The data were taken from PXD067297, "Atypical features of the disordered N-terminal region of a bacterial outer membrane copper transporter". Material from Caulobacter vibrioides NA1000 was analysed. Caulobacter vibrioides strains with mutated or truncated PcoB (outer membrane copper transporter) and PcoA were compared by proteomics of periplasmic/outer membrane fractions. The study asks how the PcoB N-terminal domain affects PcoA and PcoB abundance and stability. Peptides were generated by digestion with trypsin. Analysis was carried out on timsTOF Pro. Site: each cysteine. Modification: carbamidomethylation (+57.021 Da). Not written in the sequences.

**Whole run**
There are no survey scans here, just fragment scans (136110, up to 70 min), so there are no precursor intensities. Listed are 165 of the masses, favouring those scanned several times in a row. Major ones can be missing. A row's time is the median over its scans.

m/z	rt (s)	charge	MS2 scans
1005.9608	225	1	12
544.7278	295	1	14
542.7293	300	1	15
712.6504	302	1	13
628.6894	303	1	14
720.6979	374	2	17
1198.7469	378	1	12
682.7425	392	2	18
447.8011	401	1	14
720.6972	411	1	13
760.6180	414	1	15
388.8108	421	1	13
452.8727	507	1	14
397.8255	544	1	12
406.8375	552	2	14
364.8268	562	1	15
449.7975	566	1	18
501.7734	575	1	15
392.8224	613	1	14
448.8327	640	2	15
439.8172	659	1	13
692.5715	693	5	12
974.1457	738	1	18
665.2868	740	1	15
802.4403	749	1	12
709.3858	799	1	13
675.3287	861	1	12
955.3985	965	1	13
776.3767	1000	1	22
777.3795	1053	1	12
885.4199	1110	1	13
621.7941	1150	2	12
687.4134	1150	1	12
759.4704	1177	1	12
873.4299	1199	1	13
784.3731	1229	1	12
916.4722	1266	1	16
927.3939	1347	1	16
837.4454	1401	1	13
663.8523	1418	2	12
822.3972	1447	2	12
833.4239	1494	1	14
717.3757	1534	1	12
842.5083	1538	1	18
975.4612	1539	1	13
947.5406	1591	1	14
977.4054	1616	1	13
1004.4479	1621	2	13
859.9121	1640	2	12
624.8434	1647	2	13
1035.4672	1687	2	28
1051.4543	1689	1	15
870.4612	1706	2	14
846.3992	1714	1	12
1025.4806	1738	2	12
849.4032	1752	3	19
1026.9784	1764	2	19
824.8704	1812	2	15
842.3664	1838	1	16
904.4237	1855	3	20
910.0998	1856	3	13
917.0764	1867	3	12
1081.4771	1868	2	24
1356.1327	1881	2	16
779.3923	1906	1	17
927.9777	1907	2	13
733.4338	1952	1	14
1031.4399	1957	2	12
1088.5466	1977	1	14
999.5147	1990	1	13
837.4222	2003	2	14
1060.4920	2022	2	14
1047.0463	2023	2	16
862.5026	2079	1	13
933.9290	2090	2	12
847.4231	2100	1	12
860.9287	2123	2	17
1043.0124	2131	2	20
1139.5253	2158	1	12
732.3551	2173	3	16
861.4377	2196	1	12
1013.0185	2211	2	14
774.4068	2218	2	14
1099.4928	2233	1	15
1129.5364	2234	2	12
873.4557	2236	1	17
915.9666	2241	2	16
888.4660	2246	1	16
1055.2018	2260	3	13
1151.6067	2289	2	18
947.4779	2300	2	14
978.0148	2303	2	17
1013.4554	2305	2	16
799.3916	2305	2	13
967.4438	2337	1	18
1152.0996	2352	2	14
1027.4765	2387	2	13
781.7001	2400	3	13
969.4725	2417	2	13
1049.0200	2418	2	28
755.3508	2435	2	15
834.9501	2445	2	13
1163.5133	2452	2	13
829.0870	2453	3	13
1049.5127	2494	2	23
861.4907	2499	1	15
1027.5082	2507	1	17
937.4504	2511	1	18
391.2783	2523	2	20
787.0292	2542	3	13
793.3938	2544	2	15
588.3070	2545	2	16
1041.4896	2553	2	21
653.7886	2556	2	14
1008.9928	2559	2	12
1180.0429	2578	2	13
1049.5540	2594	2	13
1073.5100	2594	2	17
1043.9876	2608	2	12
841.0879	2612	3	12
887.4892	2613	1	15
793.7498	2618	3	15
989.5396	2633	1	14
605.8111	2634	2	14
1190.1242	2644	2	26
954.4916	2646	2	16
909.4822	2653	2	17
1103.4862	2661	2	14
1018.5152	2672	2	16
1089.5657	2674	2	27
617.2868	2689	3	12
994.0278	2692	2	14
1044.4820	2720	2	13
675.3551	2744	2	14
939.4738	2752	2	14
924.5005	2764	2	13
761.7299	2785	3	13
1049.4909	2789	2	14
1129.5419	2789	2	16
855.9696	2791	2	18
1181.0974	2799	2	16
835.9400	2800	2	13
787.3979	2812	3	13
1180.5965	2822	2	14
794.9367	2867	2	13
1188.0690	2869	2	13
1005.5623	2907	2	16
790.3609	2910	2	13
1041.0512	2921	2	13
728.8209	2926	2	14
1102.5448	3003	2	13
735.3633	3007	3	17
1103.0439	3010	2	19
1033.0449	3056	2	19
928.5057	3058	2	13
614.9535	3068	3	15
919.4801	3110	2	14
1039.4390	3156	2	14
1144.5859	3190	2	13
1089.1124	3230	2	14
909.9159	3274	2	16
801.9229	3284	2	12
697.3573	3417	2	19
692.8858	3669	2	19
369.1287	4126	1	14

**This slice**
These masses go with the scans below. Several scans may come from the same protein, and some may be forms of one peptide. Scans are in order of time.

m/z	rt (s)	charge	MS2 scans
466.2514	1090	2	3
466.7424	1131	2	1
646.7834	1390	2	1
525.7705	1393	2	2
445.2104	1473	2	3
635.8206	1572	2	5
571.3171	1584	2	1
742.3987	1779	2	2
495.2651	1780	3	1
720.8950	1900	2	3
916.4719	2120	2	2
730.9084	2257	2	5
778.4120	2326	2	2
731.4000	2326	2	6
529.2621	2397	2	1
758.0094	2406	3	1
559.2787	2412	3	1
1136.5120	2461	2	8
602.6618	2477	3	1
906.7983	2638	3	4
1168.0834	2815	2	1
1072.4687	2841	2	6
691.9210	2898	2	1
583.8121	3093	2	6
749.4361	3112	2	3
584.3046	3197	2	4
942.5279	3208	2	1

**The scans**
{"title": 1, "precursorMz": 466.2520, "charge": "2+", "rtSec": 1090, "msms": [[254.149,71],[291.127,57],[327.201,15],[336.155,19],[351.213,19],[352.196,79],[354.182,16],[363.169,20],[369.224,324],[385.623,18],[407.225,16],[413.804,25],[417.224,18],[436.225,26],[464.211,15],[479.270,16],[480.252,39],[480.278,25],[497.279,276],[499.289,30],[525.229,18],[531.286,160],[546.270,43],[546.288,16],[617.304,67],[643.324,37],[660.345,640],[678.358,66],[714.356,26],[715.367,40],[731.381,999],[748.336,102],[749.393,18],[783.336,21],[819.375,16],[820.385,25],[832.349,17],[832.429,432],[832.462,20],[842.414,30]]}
Candidates, best first:
- VTAYQPPR, 0.99
Source protein: OAR protein (CCNA_00974, A0A0H3C6X0)
What each peak is: 254.149 [b3-H2O], 336.155 [internal TAY], 351.213 [y3-H2O], 352.196 [y3-NH3], 369.224 [y3], 464.211 [internal TAYQ], 479.270 [y4-H2O], 480.252 [y4-NH3], 497.279 [y4], 643.324 [y5-NH3], 714.356 [y6-NH3], 731.381 [y6], 832.429 [y7]

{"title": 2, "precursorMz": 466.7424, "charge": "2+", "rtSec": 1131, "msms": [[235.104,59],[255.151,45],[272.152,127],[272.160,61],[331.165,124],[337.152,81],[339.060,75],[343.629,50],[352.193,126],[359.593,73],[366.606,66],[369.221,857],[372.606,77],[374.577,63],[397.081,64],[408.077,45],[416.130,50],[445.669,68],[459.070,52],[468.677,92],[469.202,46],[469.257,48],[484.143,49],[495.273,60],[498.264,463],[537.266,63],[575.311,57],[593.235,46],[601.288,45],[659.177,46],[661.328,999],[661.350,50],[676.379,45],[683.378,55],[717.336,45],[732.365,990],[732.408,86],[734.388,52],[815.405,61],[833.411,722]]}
Against scan 1, the neutral mass is about 0.98 Da heavier. Shared peaks include scan 1's y3. Moved by the same mass: that scan's y4 to 498.264, y6 to 732.365, y7 to 833.411.
Candidates, best first:
- VTAYQ[Deamidated]PPR, 0.99
Source protein: OAR protein (CCNA_00974, A0A0H3C6X0)
What each peak is: 272.160 [b3], 331.165 [y5^2], 352.193 [y3-NH3], 369.221 [y3], 498.264 [y4], 661.328 [b6], 732.365 [y6], 815.405 [y7-H2O], 833.411 [y7]

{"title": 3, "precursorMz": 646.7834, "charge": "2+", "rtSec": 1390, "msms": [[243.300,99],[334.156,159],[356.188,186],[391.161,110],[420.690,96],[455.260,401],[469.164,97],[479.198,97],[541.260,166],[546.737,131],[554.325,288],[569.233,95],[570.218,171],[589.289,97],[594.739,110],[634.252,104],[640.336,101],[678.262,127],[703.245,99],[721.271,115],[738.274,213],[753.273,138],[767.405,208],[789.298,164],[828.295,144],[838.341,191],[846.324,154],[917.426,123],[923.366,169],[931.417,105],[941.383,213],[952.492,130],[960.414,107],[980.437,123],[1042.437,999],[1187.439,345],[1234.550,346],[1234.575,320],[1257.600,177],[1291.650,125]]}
Candidates, best first:
- SDNGQTDAGITVD, 0.70
- anything else, 0.30
Source protein: OAR protein (CCNA_00974, A0A0H3C6X0), if the peptide is right
What each peak is: 334.156 [y3], 789.298 [b8], 828.295 [b9-H2O], 846.324 [b9], 941.383 [b10-H2O], 1042.437 [b11-H2O]

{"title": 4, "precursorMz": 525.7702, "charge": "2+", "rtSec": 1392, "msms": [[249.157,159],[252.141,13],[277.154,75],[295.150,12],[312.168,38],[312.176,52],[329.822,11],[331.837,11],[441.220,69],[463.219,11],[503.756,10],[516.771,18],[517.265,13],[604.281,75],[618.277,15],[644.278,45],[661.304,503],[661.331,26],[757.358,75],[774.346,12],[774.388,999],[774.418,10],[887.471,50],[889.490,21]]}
Candidates, best first:
- YILGYEHR, 0.99
Source protein: OAR protein (CCNA_00974, A0A0H3C6X0)
What each peak is: 249.157 [a2], 277.154 [b2], 295.150 [y2-NH3], 312.176 [y2], 441.220 [y3], 463.219 [internal LGYE], 604.281 [y4], 644.278 [y5-NH3], 661.304 [y5], 757.358 [y6-NH3], 774.388 [y6], 887.471 [y7]

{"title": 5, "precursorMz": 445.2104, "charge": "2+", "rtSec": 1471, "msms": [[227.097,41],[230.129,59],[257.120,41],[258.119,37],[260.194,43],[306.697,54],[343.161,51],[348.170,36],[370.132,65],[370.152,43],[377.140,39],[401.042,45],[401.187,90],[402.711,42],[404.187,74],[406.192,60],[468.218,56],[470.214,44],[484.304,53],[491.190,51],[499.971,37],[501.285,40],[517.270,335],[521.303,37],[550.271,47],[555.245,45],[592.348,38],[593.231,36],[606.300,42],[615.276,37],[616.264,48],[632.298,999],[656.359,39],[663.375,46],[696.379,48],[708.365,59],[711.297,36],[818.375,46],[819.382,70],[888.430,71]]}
Candidates, best first:
- AWDLNDR, 0.95
Source protein: OAR protein (CCNA_00974, A0A0H3C6X0)
What each peak is: 230.129 [a2], 258.119 [b2], 343.161 [internal DLN], 404.187 [y3], 468.218 [b4-H2O], 517.270 [y4], 615.276 [y5-NH3], 632.298 [y5], 818.375 [y6]

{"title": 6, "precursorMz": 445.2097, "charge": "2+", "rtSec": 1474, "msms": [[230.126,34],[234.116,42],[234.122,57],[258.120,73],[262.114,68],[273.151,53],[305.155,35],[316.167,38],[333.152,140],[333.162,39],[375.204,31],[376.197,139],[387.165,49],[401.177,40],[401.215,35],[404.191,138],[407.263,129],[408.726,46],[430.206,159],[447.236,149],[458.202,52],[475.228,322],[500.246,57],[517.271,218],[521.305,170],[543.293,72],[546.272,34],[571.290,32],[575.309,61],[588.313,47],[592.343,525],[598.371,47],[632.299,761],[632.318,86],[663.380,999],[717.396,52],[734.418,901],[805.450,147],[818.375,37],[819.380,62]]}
Same precursor as scan 5 and at about the same time. Shared peaks include scan 5's b2, y3, y4, y5 and y6.
Candidates, best first:
- AWDLNDR, 0.98
Source protein: OAR protein (CCNA_00974, A0A0H3C6X0)
What each peak is: 230.126 [a2], 258.120 [b2], 387.165 [y3-NH3], 401.177 [y6-NH3^2], 404.191 [y3], 500.246 [y4-NH3], 517.271 [y4], 632.299 [y5], 818.375 [y6]

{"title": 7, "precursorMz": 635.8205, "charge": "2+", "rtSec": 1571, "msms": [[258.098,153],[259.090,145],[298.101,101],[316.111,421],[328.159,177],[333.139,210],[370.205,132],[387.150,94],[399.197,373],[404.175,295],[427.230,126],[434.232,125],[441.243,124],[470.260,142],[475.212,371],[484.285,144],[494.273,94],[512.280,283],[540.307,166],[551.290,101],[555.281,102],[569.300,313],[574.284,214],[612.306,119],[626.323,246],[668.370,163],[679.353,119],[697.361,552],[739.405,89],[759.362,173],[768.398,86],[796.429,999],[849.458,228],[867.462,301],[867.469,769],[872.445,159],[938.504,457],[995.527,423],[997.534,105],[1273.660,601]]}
Candidates, best first:
- AGAAGALGGAVAAGQE, 0.99
Source protein: OAR protein (CCNA_00974, A0A0H3C6X0)
What each peak is: 259.090 [y2-NH3], 316.111 [y3-NH3], 328.159 [b5], 333.139 [y3], 387.150 [y4-NH3], 399.197 [b6], 404.175 [y4], 475.212 [y5], 484.285 [a7], 494.273 [b7-H2O], 512.280 [b7], 551.290 [b8-H2O], 569.300 [b8], 574.284 [y6], 626.323 [b9], 679.353 [b10-H2O], 697.361 [b10], 759.362 [y9], 796.429 [b11], 849.458 [b12-H2O], 867.469 [b12], 872.445 [y10], 938.504 [b13], 995.527 [b14]

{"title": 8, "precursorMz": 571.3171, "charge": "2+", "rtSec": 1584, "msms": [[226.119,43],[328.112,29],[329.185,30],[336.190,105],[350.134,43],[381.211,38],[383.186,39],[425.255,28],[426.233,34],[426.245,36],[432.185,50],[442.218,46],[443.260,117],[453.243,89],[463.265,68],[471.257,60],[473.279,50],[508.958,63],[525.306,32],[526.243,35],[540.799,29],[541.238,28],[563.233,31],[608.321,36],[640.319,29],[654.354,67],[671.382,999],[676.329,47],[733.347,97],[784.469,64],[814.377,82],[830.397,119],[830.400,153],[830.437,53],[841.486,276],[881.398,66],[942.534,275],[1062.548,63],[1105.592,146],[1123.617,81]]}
Candidates, best first:
- AQTGLPTAGLGR, 0.90
Source protein: OAR protein (CCNA_00974, A0A0H3C6X0)
What each peak is: 336.190 [y7^2], 443.260 [a5], 453.243 [b5-H2O], 463.265 [y10-NH3^2], 471.257 [b5], 473.279 [y5], 654.354 [y7-NH3], 671.382 [y7], 784.469 [y8], 841.486 [y9], 942.534 [y10]

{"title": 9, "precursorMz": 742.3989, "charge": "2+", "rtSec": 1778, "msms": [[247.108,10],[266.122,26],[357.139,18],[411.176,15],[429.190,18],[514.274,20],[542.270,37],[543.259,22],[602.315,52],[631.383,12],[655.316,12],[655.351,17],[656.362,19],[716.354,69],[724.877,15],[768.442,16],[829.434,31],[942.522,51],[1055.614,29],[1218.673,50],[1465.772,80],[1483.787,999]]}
Candidates, best first:
- HQYLIINPGSDVK, 0.99
Source protein: OAR protein (CCNA_00974, A0A0H3C6X0)
What each peak is: 266.122 [b2], 357.139 [internal PGSD], 411.176 [b3-H2O], 429.190 [b3], 514.274 [a4], 542.270 [b4], 602.315 [y6], 655.351 [b5], 716.354 [y7], 768.442 [b6], 829.434 [y8], 942.522 [y9], 1055.614 [y10], 1218.673 [y11], 1483.787 [precursor]

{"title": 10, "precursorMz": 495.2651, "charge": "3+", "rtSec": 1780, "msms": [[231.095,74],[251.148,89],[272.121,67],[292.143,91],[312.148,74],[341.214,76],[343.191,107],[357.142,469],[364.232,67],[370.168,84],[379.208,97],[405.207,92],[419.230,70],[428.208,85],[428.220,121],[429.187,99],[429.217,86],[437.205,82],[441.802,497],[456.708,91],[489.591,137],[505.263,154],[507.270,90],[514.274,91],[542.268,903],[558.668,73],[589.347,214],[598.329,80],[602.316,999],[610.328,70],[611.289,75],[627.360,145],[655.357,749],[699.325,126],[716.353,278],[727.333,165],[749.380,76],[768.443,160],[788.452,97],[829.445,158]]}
Same neutral mass as scan 9, in a different charge state and at about the same time. Recurring here: that scan's b3, b4, b5, b6, y6, y7 and y8.
Candidates, best first:
- HQYLIINPGSDVK, 0.99
Source protein: OAR protein (CCNA_00974, A0A0H3C6X0)
What each peak is: 357.142 [internal PGSD], 429.187 [b3], 489.591 [precursor-NH3^3], 505.263 [y5], 542.268 [b4], 602.316 [y6], 627.360 [a5], 655.357 [b5], 699.325 [y7-NH3], 716.353 [y7], 768.443 [b6], 829.445 [y8]

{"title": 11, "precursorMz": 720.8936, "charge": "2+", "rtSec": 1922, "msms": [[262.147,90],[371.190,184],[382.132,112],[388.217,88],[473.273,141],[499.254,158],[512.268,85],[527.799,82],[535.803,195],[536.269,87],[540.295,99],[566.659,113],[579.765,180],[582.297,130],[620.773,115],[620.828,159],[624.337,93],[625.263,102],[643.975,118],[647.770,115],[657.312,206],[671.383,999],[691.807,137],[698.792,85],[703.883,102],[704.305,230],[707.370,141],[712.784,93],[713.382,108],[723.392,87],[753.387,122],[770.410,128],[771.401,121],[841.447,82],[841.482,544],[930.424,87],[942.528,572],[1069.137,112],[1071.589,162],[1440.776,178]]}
Against scan 8, the neutral mass is about 299.15 Da heavier. Recurring here: scan 8's y7, y9 and y10. Moved by the same mass: that scan's b5 to 770.410 (b8 here).
Candidates, best first:
- ALDAQTGLPTAGLGR, 0.90
Source protein: OAR protein (CCNA_00974, A0A0H3C6X0)
What each peak is: 371.190 [b4], 499.254 [b5], 535.803 [y11^2], 582.297 [b6-H2O], 657.312 [b7], 671.383 [y7], 753.387 [b8-NH3], 770.410 [b8], 841.482 [y9], 942.528 [y10], 1440.776 [precursor]

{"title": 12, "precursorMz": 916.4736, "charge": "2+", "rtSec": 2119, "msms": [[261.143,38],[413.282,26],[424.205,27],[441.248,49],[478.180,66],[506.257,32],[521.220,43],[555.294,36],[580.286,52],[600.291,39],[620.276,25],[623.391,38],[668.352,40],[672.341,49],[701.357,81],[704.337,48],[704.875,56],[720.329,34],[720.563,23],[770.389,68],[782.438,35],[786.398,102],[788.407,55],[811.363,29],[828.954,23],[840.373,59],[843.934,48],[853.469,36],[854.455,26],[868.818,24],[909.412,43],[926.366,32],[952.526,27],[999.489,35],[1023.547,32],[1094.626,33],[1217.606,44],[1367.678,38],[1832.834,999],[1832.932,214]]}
Candidates, best first:
- RAGAAGALGGAVAAGQEYIE, 0.80
- anything else, 0.20
Source protein: OAR protein (CCNA_00974, A0A0H3C6X0), if the peptide is right
What each peak is: 261.143 [y2], 424.205 [y3], 555.294 [b7], 704.875 [b17^2], 720.329 [y6-H2O], 782.438 [b10], 786.398 [b18^2], 853.469 [b11], 952.526 [b12], 1094.626 [b14]

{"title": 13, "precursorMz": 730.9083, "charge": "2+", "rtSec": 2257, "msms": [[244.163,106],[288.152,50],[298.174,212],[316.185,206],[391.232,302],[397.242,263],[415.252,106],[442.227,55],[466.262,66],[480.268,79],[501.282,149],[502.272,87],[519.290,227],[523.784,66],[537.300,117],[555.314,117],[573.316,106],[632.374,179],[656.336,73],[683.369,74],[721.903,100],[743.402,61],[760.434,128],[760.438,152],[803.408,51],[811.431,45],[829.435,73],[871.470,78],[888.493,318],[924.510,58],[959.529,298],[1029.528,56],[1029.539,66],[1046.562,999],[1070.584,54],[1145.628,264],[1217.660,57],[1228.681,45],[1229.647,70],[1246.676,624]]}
Candidates, best first:
- TITVSAQQLQFPK, 0.99
Source protein: OAR protein (CCNA_00974, A0A0H3C6X0)
What each peak is: 244.163 [y2], 288.152 [internal TVS], 298.174 [b3-H2O], 316.185 [b3], 391.232 [y3], 397.242 [b4-H2O], 415.252 [b4], 480.268 [y8^2], 501.282 [y4-H2O], 519.290 [y4], 523.784 [y9^2], 555.314 [b6-H2O], 573.316 [b6], 632.374 [y5], 683.369 [b7-H2O], 721.903 [precursor-H2O^2], 743.402 [y6-NH3], 760.434 [y6], 811.431 [b8-H2O], 829.435 [b8], 871.470 [y7-NH3], 888.493 [y7], 924.510 [b9-H2O], 959.529 [y8], 1029.539 [y9-NH3], 1046.562 [y9], 1070.584 [b10], 1145.628 [y10], 1217.660 [b11], 1229.647 [y11-NH3], 1246.676 [y11]

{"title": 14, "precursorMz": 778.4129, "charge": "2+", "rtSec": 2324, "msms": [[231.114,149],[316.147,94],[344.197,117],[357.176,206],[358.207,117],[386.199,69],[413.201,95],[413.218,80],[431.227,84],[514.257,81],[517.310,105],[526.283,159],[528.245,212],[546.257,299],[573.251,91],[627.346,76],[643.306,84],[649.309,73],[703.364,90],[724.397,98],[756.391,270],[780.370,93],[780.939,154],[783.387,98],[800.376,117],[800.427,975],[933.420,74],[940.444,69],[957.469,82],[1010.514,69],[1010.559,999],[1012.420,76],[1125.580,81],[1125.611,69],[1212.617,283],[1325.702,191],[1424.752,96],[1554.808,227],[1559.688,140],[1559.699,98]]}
Candidates, best first:
- MVLSDPLPGETQIR, 0.99
Source protein: OAR protein (CCNA_00974, A0A0H3C6X0)
What each peak is: 231.114 [b2], 316.147 [internal LSD], 344.197 [b3], 413.201 [internal LSDP], 413.218 [b4-H2O], 431.227 [b4], 517.310 [y4], 528.245 [b5-H2O], 546.257 [b5], 643.306 [b6], 703.364 [y6], 756.391 [b7], 783.387 [y7-NH3], 800.427 [y7], 1010.559 [y9], 1125.580 [y10], 1212.617 [y11], 1325.702 [y12], 1424.752 [y13]

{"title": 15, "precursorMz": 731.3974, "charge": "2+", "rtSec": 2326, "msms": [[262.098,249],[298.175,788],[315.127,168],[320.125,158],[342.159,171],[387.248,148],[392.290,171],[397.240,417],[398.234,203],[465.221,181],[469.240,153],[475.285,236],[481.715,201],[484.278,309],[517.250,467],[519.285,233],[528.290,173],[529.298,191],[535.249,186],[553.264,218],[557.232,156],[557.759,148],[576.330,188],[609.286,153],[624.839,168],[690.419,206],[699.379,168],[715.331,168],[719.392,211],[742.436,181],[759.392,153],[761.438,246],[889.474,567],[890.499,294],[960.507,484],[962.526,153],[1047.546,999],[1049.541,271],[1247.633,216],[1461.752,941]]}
Compared with scan 13, this peptide measures about 0.98 Da heavier. The peaks in common include scan 13's y4. Moved by the same mass: that scan's y7 to 889.474, y8 to 960.507, y9 to 1047.546.
Candidates, best first:
- TITVSAQ[Deamidated]QLQFPK, 0.60
- TITVSAQQ[Deamidated]LQFPK, 0.20
- anything else, 0.20
The peaks do not settle the modification site.
Source protein: OAR protein (CCNA_00974, A0A0H3C6X0)
What each peak is for the first candidate: 298.175 [b3-H2O], 397.240 [b4-H2O], 484.278 [b5-H2O], 519.285 [y4], 889.474 [y7], 960.507 [y8], 1047.546 [y9]

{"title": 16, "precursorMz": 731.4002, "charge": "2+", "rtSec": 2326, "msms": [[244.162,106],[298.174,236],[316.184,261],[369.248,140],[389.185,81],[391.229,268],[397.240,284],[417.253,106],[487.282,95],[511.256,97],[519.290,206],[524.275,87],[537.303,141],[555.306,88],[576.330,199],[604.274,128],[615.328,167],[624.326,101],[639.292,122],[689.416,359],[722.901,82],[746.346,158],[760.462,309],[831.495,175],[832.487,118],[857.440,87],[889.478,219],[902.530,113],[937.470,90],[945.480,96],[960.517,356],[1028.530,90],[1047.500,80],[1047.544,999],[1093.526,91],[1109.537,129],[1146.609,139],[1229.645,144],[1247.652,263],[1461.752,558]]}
Against scan 13, the neutral mass is about 0.98 Da heavier. The peaks in common include that scan's b3, y2, y3 and y4. Shifted by that mass, divided by the ion's charge: scan 13's y7 to 889.478, y8 to 960.517, y9 to 1047.544, y9^2 to 524.275, y10 to 1146.609.
Candidates, best first:
- TITVSAQ[Deamidated]QLQFPK, 0.65
- TITVSAQQ[Deamidated]LQFPK, 0.30
The peaks do not settle the modification site.
Source protein: OAR protein (CCNA_00974, A0A0H3C6X0)
What each peak is for the first candidate: 244.162 [y2], 298.174 [b3-H2O], 316.184 [b3], 391.229 [y3], 397.240 [b4-H2O], 519.290 [y4], 524.275 [y9^2], 555.306 [b6-H2O], 615.328 [y11-H2O^2], 624.326 [y11^2], 889.478 [y7], 960.517 [y8], 1047.544 [y9], 1146.609 [y10], 1229.645 [y11-H2O], 1247.652 [y11]

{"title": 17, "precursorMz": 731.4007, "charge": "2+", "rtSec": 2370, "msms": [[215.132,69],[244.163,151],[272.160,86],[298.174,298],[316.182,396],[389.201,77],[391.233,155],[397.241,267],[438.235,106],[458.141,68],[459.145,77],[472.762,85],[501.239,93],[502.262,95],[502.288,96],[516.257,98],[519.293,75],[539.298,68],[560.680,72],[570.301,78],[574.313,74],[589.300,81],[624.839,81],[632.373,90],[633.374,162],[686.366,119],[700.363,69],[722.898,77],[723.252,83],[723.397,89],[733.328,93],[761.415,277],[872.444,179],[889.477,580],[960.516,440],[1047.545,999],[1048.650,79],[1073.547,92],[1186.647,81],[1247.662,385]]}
Compared with scan 13, this peptide measures about 0.98 Da heavier. The peaks in common include scan 13's b3, y2, y3, y4 and y5. Moved by the same mass: that scan's y6 to 761.415, y7 to 889.477, y8 to 960.516, y9 to 1047.545, y11 to 1247.662.
Candidates, best first:
- TITVSAQQ[Deamidated]LQFPK, 0.98
Source protein: OAR protein (CCNA_00974, A0A0H3C6X0)
What each peak is: 244.163 [y2], 298.174 [b3-H2O], 316.182 [b3], 391.233 [y3], 397.241 [b4-H2O], 502.262 [y4-NH3], 502.288 [b5], 519.293 [y4], 632.373 [y5], 722.898 [precursor-NH3^2], 723.397 [precursor-NH3^2+i], 761.415 [y6], 872.444 [y7-NH3], 889.477 [y7], 960.516 [y8], 1047.545 [y9], 1247.662 [y11]

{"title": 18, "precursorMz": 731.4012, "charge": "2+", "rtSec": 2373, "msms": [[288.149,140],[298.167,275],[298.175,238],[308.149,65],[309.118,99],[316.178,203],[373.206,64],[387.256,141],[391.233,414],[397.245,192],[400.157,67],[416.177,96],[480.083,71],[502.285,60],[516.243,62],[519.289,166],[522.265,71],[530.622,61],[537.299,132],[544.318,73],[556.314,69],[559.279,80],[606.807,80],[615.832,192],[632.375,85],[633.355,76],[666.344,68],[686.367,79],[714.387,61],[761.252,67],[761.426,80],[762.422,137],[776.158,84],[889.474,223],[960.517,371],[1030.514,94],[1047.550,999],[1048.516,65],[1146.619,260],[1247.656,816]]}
The same precursor as scan 17 and at about the same time. Shared peaks include that scan's y3, y4, y5, y6, y7, y8, y9 and y11.
Candidates, best first:
- TITVSAQQ[Deamidated]LQFPK, 0.80
- TITVSAQ[Deamidated]QLQFPK, 0.15
The peaks do not settle the modification site.
Source protein: OAR protein (CCNA_00974, A0A0H3C6X0)
What each peak is for the first candidate: 298.175 [b3-H2O], 391.233 [y3], 397.245 [b4-H2O], 416.177 [internal SAQQ[Deamidated]], 502.285 [b5], 519.289 [y4], 615.832 [y11-NH3^2], 632.375 [y5], 761.426 [y6], 889.474 [y7], 960.517 [y8], 1030.514 [y9-NH3], 1047.550 [y9], 1146.619 [y10], 1247.656 [y11]

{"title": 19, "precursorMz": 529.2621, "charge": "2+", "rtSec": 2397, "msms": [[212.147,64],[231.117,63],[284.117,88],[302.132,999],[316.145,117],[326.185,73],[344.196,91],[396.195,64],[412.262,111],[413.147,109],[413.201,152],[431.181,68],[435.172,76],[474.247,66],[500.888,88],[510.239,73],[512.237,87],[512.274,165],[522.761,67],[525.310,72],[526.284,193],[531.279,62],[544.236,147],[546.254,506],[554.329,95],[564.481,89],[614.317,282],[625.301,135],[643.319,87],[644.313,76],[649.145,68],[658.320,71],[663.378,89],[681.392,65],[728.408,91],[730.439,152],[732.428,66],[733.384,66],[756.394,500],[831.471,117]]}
Compared with scan 14, the neutral mass is about 498.30 Da lighter. Shared peaks include that scan's b2, b3, b5, b6 and b7. Shifted by that mass: that scan's y7 to 302.132 (y3 here).
Candidates, best first:
- MVLSDPLPGE, 0.95
Source protein: OAR protein (CCNA_00974, A0A0H3C6X0)
What each peak is: 231.117 [b2], 302.132 [y3], 326.185 [b3-H2O], 344.196 [b3], 413.201 [internal LSDP], 512.274 [y5], 546.254 [b5], 625.301 [b6-H2O], 643.319 [b6], 756.394 [b7]

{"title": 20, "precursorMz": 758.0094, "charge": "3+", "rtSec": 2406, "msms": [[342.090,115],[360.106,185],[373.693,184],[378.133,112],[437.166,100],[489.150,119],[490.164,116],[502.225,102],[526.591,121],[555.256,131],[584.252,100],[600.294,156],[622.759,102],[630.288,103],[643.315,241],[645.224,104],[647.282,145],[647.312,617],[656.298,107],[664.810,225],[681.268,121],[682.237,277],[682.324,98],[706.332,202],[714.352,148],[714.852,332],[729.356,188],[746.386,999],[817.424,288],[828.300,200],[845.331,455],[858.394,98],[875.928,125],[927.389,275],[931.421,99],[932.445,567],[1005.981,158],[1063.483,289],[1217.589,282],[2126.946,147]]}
Candidates, best first:
- KDQFQVADPNGQVFSSFDNE, 0.90
Source protein: OAR protein (CCNA_00974, A0A0H3C6X0)
What each peak is: 360.106 [y3-NH3], 373.693 [b6^2], 437.166 [internal SSFD], 502.225 [b4-NH3], 630.288 [b5-NH3], 647.312 [b5], 656.298 [b12-NH3^2], 664.810 [b12^2], 714.352 [b13^2], 729.356 [b6-NH3], 746.386 [b6], 817.424 [b7], 828.300 [y7-NH3], 845.331 [y7], 927.389 [y8-NH3], 932.445 [b8], 1005.981 [b18^2]

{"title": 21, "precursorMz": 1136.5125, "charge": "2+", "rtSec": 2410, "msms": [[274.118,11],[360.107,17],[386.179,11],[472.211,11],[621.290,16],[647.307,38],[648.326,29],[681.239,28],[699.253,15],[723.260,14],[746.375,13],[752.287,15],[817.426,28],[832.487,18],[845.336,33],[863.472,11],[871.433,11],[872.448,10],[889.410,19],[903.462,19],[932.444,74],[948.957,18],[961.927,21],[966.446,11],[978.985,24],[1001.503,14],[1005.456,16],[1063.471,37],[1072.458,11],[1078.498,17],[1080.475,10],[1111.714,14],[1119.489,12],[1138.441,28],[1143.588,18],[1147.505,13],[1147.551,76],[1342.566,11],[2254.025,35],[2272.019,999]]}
The same neutral mass as scan 20, in a different charge state and at about the same time. The peaks in common include scan 20's b5, b6, b7, b8 and y7.
Candidates, best first:
- KDQFQVADPNGQVFSSFDNE, 0.90
Source protein: OAR protein (CCNA_00974, A0A0H3C6X0)
What each peak is: 360.107 [y3-NH3], 647.307 [b5], 681.239 [y6-NH3], 746.375 [b6], 817.426 [b7], 845.336 [y7], 932.444 [b8], 1072.458 [y9], 2272.019 [precursor]

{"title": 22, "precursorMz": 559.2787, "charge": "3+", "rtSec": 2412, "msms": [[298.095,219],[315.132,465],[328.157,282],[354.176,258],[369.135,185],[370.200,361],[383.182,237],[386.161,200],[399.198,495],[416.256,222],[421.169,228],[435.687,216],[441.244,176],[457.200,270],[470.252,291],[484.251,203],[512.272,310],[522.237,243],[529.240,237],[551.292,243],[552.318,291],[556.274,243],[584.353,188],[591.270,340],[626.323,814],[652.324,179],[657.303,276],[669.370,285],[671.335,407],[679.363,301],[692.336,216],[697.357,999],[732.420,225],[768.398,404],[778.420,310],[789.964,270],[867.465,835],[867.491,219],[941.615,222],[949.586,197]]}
Compared with scan 7, the neutral mass is about 405.19 Da heavier. The peaks in common include that scan's b5, b6, b9, b10 and b12.
Candidates, best first:
- AGAAGALGGAVAAGQEYIE, 0.90
Source protein: OAR protein (CCNA_00974, A0A0H3C6X0)
What each peak is: 328.157 [b5], 399.198 [b6], 421.169 [internal QEY], 551.292 [b8-H2O], 626.323 [b9], 697.357 [b10], 778.420 [b11-H2O], 867.465 [b12]

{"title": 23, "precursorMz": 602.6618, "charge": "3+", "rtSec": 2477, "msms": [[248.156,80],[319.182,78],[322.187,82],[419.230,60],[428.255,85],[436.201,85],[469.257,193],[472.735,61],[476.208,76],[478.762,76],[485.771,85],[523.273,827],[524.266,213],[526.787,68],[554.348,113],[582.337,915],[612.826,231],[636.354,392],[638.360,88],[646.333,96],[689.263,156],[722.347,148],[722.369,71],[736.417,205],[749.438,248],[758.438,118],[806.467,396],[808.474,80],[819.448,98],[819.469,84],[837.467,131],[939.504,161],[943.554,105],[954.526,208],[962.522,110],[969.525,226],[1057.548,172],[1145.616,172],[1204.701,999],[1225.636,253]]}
Candidates, best first:
- HLAFIPGTYGLLPNHR, 0.99
Source protein: OAR protein (CCNA_00974, A0A0H3C6X0)
What each peak is: 322.187 [b3], 419.230 [b8^2], 469.257 [b4], 523.273 [y4], 526.787 [y9-H2O^2], 554.348 [a5], 582.337 [b5], 612.826 [y11^2], 636.354 [y5], 736.417 [b7], 749.438 [y6], 806.467 [y7], 819.448 [b8-H2O], 837.467 [b8], 969.525 [y8], 1057.548 [b10]

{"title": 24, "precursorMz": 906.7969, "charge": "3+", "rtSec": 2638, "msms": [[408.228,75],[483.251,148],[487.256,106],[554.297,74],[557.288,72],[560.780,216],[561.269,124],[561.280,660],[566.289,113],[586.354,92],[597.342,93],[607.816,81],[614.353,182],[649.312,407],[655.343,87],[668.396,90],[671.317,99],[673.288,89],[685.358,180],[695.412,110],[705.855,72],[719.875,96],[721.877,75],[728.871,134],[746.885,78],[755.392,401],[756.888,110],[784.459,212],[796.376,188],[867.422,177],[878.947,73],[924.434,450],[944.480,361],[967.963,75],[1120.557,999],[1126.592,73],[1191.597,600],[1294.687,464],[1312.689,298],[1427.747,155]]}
Candidates, best first:
- LVSGGSLVACPATVGSAAPVGAFSCQVR, 0.90
Source protein: OAR protein (CCNA_00974, A0A0H3C6X0)
What each peak is: 483.251 [b6-H2O], 560.780 [y10^2], 586.354 [a7], 614.353 [b7], 649.312 [y5], 695.412 [b8-H2O], 784.459 [b9], 796.376 [y6], 867.422 [y7], 878.947 [y18-H2O^2], 924.434 [y8], 944.480 [b10], 967.963 [y19^2], 1120.557 [y10], 1191.597 [y11], 1294.687 [b14-H2O], 1312.689 [b14]

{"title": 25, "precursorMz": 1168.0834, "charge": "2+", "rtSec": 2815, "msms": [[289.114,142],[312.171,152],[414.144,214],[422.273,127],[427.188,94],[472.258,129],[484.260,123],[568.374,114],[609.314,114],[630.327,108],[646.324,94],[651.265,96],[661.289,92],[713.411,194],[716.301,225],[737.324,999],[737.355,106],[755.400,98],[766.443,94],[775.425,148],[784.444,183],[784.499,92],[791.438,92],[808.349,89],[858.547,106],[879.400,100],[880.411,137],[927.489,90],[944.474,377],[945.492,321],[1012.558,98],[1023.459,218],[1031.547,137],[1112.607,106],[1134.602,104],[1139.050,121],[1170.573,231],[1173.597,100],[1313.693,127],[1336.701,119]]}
Relative to scan 24, this peptide measures about 383.22 Da lighter. Recurring here: scan 24's b9 and b10. Moved by the same mass: that scan's y10 to 737.324 (y7 here).
Candidates, best first:
- LVSGGSLVACPATVGSAAPVGAFSC, 0.90
Source protein: OAR protein (CCNA_00974, A0A0H3C6X0)
What each peak is: 289.114 [internal SGGS], 713.411 [b8], 737.324 [y7], 766.443 [b9-H2O], 784.444 [b9], 808.349 [y8], 879.400 [y9], 944.474 [b10], 1023.459 [y11]

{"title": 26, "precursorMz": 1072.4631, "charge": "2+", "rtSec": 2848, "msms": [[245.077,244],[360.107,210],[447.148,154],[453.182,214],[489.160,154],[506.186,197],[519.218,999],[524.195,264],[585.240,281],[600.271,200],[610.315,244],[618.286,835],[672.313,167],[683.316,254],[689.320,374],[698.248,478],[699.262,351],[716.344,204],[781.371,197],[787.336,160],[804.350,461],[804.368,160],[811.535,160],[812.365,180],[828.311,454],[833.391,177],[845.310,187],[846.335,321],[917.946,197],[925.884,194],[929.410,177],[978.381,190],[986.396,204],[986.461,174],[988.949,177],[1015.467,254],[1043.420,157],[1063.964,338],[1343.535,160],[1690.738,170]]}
Compared with scan 20, the neutral mass is about 128.09 Da lighter. Moved by the same mass: scan 20's b5 to 519.218 (b4 here), b6 to 618.286 (b5 here), b7 to 689.320 (b6 here), b8 to 804.350 (b7 here).
Candidates, best first:
- DQFQVADPNGQVFSSFDNE, 0.90
Source protein: OAR protein (CCNA_00974, A0A0H3C6X0)
What each peak is: 245.077 [y2-NH3], 360.107 [y3-NH3], 506.186 [y4-H2O], 519.218 [b4], 524.195 [y4], 600.271 [b5-H2O], 618.286 [b5], 689.320 [b6], 804.350 [b7], 828.311 [y7-NH3]

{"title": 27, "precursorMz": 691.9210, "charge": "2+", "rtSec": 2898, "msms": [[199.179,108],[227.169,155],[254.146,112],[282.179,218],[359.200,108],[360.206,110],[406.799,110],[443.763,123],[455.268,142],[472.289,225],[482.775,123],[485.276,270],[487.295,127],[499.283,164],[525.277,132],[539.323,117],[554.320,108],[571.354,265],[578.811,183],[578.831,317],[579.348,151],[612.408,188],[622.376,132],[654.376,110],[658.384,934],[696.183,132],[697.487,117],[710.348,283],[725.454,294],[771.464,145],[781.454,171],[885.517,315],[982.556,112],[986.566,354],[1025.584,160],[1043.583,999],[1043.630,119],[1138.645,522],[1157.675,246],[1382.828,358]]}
Candidates, best first:
- LLLGTNLSVISPR, 0.99
Source protein: OAR protein (CCNA_00974, A0A0H3C6X0)
What each peak is: 199.179 [a2], 359.200 [y3], 455.268 [y4-NH3], 472.289 [y4], 485.276 [y9-NH3^2], 554.320 [y5-NH3], 571.354 [y5], 578.831 [y11^2], 658.384 [y6], 725.454 [b7], 771.464 [y7], 885.517 [y8], 986.566 [y9], 1025.584 [y10-H2O], 1043.583 [y10], 1138.645 [y11-H2O], 1382.828 [precursor]

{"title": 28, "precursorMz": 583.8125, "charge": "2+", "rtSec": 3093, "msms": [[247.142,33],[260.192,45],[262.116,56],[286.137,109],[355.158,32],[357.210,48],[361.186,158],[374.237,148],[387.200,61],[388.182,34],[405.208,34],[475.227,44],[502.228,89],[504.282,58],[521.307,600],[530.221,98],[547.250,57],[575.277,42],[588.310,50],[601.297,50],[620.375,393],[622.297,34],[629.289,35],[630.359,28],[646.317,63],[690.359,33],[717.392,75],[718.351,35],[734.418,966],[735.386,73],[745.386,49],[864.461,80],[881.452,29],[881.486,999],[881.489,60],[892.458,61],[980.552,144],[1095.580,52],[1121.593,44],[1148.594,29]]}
Candidates, best first:
- ADVFNVFNLK, 0.99
Source protein: OAR protein (CCNA_00974, A0A0H3C6X0)
What each peak is: 247.142 [internal VF], 262.116 [internal FN], 286.137 [b3], 357.210 [y3-NH3], 361.186 [internal VFN], 374.237 [y3], 475.227 [internal NVFN], 504.282 [y4-NH3], 521.307 [y4], 530.221 [b5-NH3], 547.250 [b5], 620.375 [y5], 629.289 [b6-NH3], 646.317 [b6], 717.392 [y6-NH3], 734.418 [y6], 864.461 [y7-NH3], 881.489 [y7], 980.552 [y8], 1095.580 [y9]

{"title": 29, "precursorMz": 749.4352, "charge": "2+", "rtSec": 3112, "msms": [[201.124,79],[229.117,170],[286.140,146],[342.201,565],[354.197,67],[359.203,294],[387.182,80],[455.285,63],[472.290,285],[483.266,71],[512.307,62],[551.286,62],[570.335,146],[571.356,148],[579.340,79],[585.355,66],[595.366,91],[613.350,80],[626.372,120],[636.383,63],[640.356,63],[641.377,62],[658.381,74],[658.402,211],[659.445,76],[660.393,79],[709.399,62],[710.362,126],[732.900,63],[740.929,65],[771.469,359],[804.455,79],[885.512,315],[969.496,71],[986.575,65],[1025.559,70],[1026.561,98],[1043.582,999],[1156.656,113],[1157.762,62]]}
Relative to scan 27, this peptide measures about 115.03 Da heavier. Shared peaks include scan 27's y3, y4, y5, y6, y7, y8, y9 and y10.
Candidates, best first:
- DLLLGTNLSVISPR, 0.99
Source protein: OAR protein (CCNA_00974, A0A0H3C6X0)
What each peak is: 201.124 [a2], 229.117 [b2], 342.201 [b3], 359.203 [y3], 455.285 [b4], 472.290 [y4], 512.307 [b5], 571.356 [y5], 585.355 [a6], 613.350 [b6], 626.372 [y12-H2O^2], 658.381 [y6], 710.362 [b7-NH3], 740.929 [precursor-NH3^2], 771.469 [y7], 885.512 [y8], 986.575 [y9], 1025.559 [y10-H2O], 1026.561 [y10-NH3], 1043.582 [y10], 1156.656 [y11]

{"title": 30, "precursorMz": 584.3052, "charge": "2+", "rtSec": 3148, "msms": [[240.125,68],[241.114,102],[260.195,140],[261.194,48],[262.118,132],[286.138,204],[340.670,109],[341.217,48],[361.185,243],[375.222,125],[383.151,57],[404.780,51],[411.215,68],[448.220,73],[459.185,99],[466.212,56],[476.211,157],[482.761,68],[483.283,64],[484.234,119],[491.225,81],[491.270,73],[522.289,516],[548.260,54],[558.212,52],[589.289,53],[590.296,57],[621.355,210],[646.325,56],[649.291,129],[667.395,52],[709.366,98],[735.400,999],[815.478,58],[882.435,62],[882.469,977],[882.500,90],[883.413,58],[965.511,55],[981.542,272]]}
Against scan 28, this peptide measures about 0.99 Da heavier. Shared peaks include that scan's b3. Shifted by that mass: scan 28's y3 to 375.222, y4 to 522.289, y5 to 621.355, y6 to 735.400, y7 to 882.469.
Candidates, best first:
- ADVFNVFN[Deamidated]LK, 0.99
Source protein: OAR protein (CCNA_00974, A0A0H3C6X0)
What each peak is: 260.195 [y2], 262.118 [internal FN], 286.138 [b3], 361.185 [internal VFN], 375.222 [y3], 476.211 [internal DVFN], 482.761 [y8-NH3^2], 491.270 [y8^2], 522.289 [y4], 621.355 [y5], 735.400 [y6], 882.469 [y7], 981.542 [y8]

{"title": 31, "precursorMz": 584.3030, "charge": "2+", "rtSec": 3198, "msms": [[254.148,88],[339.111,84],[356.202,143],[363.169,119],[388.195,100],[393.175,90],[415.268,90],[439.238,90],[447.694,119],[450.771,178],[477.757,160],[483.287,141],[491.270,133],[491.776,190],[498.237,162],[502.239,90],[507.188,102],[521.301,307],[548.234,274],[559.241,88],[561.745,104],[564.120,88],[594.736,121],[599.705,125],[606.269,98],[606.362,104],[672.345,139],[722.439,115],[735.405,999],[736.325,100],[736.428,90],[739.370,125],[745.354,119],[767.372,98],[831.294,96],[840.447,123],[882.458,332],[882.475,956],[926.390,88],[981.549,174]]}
The same precursor as scan 30. A modification may sit on another residue here, which would move the fragments between the two sites. Recurring here: that scan's y6, y7, y8 and y8^2.
Candidates, best first:
- ADVFN[Deamidated]VFNLK, 0.98
Source protein: OAR protein (CCNA_00974, A0A0H3C6X0)
What each peak is: 491.270 [y8^2], 521.301 [y4], 548.234 [b5], 735.405 [y6], 882.475 [y7], 981.549 [y8]

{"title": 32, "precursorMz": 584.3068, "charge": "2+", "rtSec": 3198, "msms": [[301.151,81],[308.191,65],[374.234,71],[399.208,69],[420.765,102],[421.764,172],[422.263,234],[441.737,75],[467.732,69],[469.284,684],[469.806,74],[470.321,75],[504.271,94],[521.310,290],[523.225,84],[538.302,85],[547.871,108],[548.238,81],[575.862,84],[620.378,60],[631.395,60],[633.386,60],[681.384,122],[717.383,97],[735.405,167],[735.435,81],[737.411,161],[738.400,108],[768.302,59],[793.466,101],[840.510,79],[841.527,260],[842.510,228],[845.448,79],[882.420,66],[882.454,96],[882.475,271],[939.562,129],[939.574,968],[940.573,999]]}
Same precursor as scan 31 and at about the same time. Recurring here: scan 31's b5, y4, y6 and y7.
Candidates, best first:
- ADVFN[Deamidated]VFNLK, 0.90
Source protein: OAR protein (CCNA_00974, A0A0H3C6X0)
What each peak is: 441.737 [y7^2], 521.310 [y4], 548.238 [b5], 620.378 [y5], 735.405 [y6], 882.475 [y7]

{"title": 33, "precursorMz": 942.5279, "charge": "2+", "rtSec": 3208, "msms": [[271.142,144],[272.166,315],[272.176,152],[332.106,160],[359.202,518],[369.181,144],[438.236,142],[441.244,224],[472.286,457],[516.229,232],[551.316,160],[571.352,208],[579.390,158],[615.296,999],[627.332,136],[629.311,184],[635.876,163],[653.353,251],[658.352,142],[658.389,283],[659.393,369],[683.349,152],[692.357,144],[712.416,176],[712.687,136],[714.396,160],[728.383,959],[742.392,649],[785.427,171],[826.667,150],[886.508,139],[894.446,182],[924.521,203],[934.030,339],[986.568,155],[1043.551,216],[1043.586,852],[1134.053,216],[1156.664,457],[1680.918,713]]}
Against scan 29, this peptide measures about 386.19 Da heavier. Shared peaks include scan 29's y3, y4, y5, y6, y9, y10 and y11. Shifted by that mass: that scan's b2 to 615.296 (b6 here), b3 to 728.383 (b7 here).
Candidates, best first:
- AVTDDLLLGTNLSVISPR, 0.99
Source protein: OAR protein (CCNA_00974, A0A0H3C6X0)
What each peak is: 272.176 [y2], 332.106 [internal TDD], 359.202 [y3], 369.181 [b4-H2O], 472.286 [y4], 571.352 [y5], 615.296 [b6], 658.389 [y6], 728.383 [b7], 986.568 [y9], 1043.586 [y10], 1156.664 [y11]

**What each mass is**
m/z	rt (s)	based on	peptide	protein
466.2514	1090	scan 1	VTAYQPPR	OAR protein (A0A0H3C6X0)
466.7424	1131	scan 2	VTAYQ[Deamidated]PPR	OAR protein (A0A0H3C6X0)
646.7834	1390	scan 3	SDNGQTDAGITVD (uncertain)	OAR protein (A0A0H3C6X0), if the peptide is right
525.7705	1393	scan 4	YILGYEHR	OAR protein (A0A0H3C6X0)
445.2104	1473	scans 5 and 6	AWDLNDR	OAR protein (A0A0H3C6X0)
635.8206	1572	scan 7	AGAAGALGGAVAAGQE	OAR protein (A0A0H3C6X0)
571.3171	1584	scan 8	AQTGLPTAGLGR	OAR protein (A0A0H3C6X0)
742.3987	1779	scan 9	HQYLIINPGSDVK	OAR protein (A0A0H3C6X0)
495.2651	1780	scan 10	HQYLIINPGSDVK	OAR protein (A0A0H3C6X0)
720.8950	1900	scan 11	ALDAQTGLPTAGLGR	OAR protein (A0A0H3C6X0)
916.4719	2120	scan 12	RAGAAGALGGAVAAGQEYIE (uncertain)	OAR protein (A0A0H3C6X0), if the peptide is right
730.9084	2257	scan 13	TITVSAQQLQFPK	OAR protein (A0A0H3C6X0)
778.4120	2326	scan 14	MVLSDPLPGETQIR	OAR protein (A0A0H3C6X0)
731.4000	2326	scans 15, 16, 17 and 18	TITVSAQQ[Deamidated]LQFPK	OAR protein (A0A0H3C6X0)
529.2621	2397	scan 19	MVLSDPLPGE	OAR protein (A0A0H3C6X0)
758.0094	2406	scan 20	KDQFQVADPNGQVFSSFDNE	OAR protein (A0A0H3C6X0)
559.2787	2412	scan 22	AGAAGALGGAVAAGQEYIE	OAR protein (A0A0H3C6X0)
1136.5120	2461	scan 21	KDQFQVADPNGQVFSSFDNE	OAR protein (A0A0H3C6X0)
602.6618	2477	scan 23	HLAFIPGTYGLLPNHR	OAR protein (A0A0H3C6X0)
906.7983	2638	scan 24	LVSGGSLVACPATVGSAAPVGAFSCQVR	OAR protein (A0A0H3C6X0)
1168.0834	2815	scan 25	LVSGGSLVACPATVGSAAPVGAFSC	OAR protein (A0A0H3C6X0)
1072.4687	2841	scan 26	DQFQVADPNGQVFSSFDNE	OAR protein (A0A0H3C6X0)
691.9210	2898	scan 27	LLLGTNLSVISPR	OAR protein (A0A0H3C6X0)
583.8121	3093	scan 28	ADVFNVFNLK	OAR protein (A0A0H3C6X0)
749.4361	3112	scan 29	DLLLGTNLSVISPR	OAR protein (A0A0H3C6X0)
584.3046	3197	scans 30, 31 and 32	ADVFNVFN[Deamidated]LK	OAR protein (A0A0H3C6X0)
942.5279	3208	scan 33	AVTDDLLLGTNLSVISPR	OAR protein (A0A0H3C6X0)

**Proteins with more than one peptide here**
- Scans 1, 2, 4, 5, 6, 7, 8, 9, 10, 11, 13, 14, 15, 16, 17, 18, 19, 20, 21, 22, 23, 24, 25, 26, 27, 28, 29, 30, 31, 32 and 33: 20 peptides of OAR protein (CCNA_00974, A0A0H3C6X0). These scans cover residues 519-537, 559-565, 574-593, 653-695, 719-726, 782-821, 877-892, 903-920, 1006-1015 and 1038-1045 of its 1055 residues. Scans 3 and 12 may belong here too.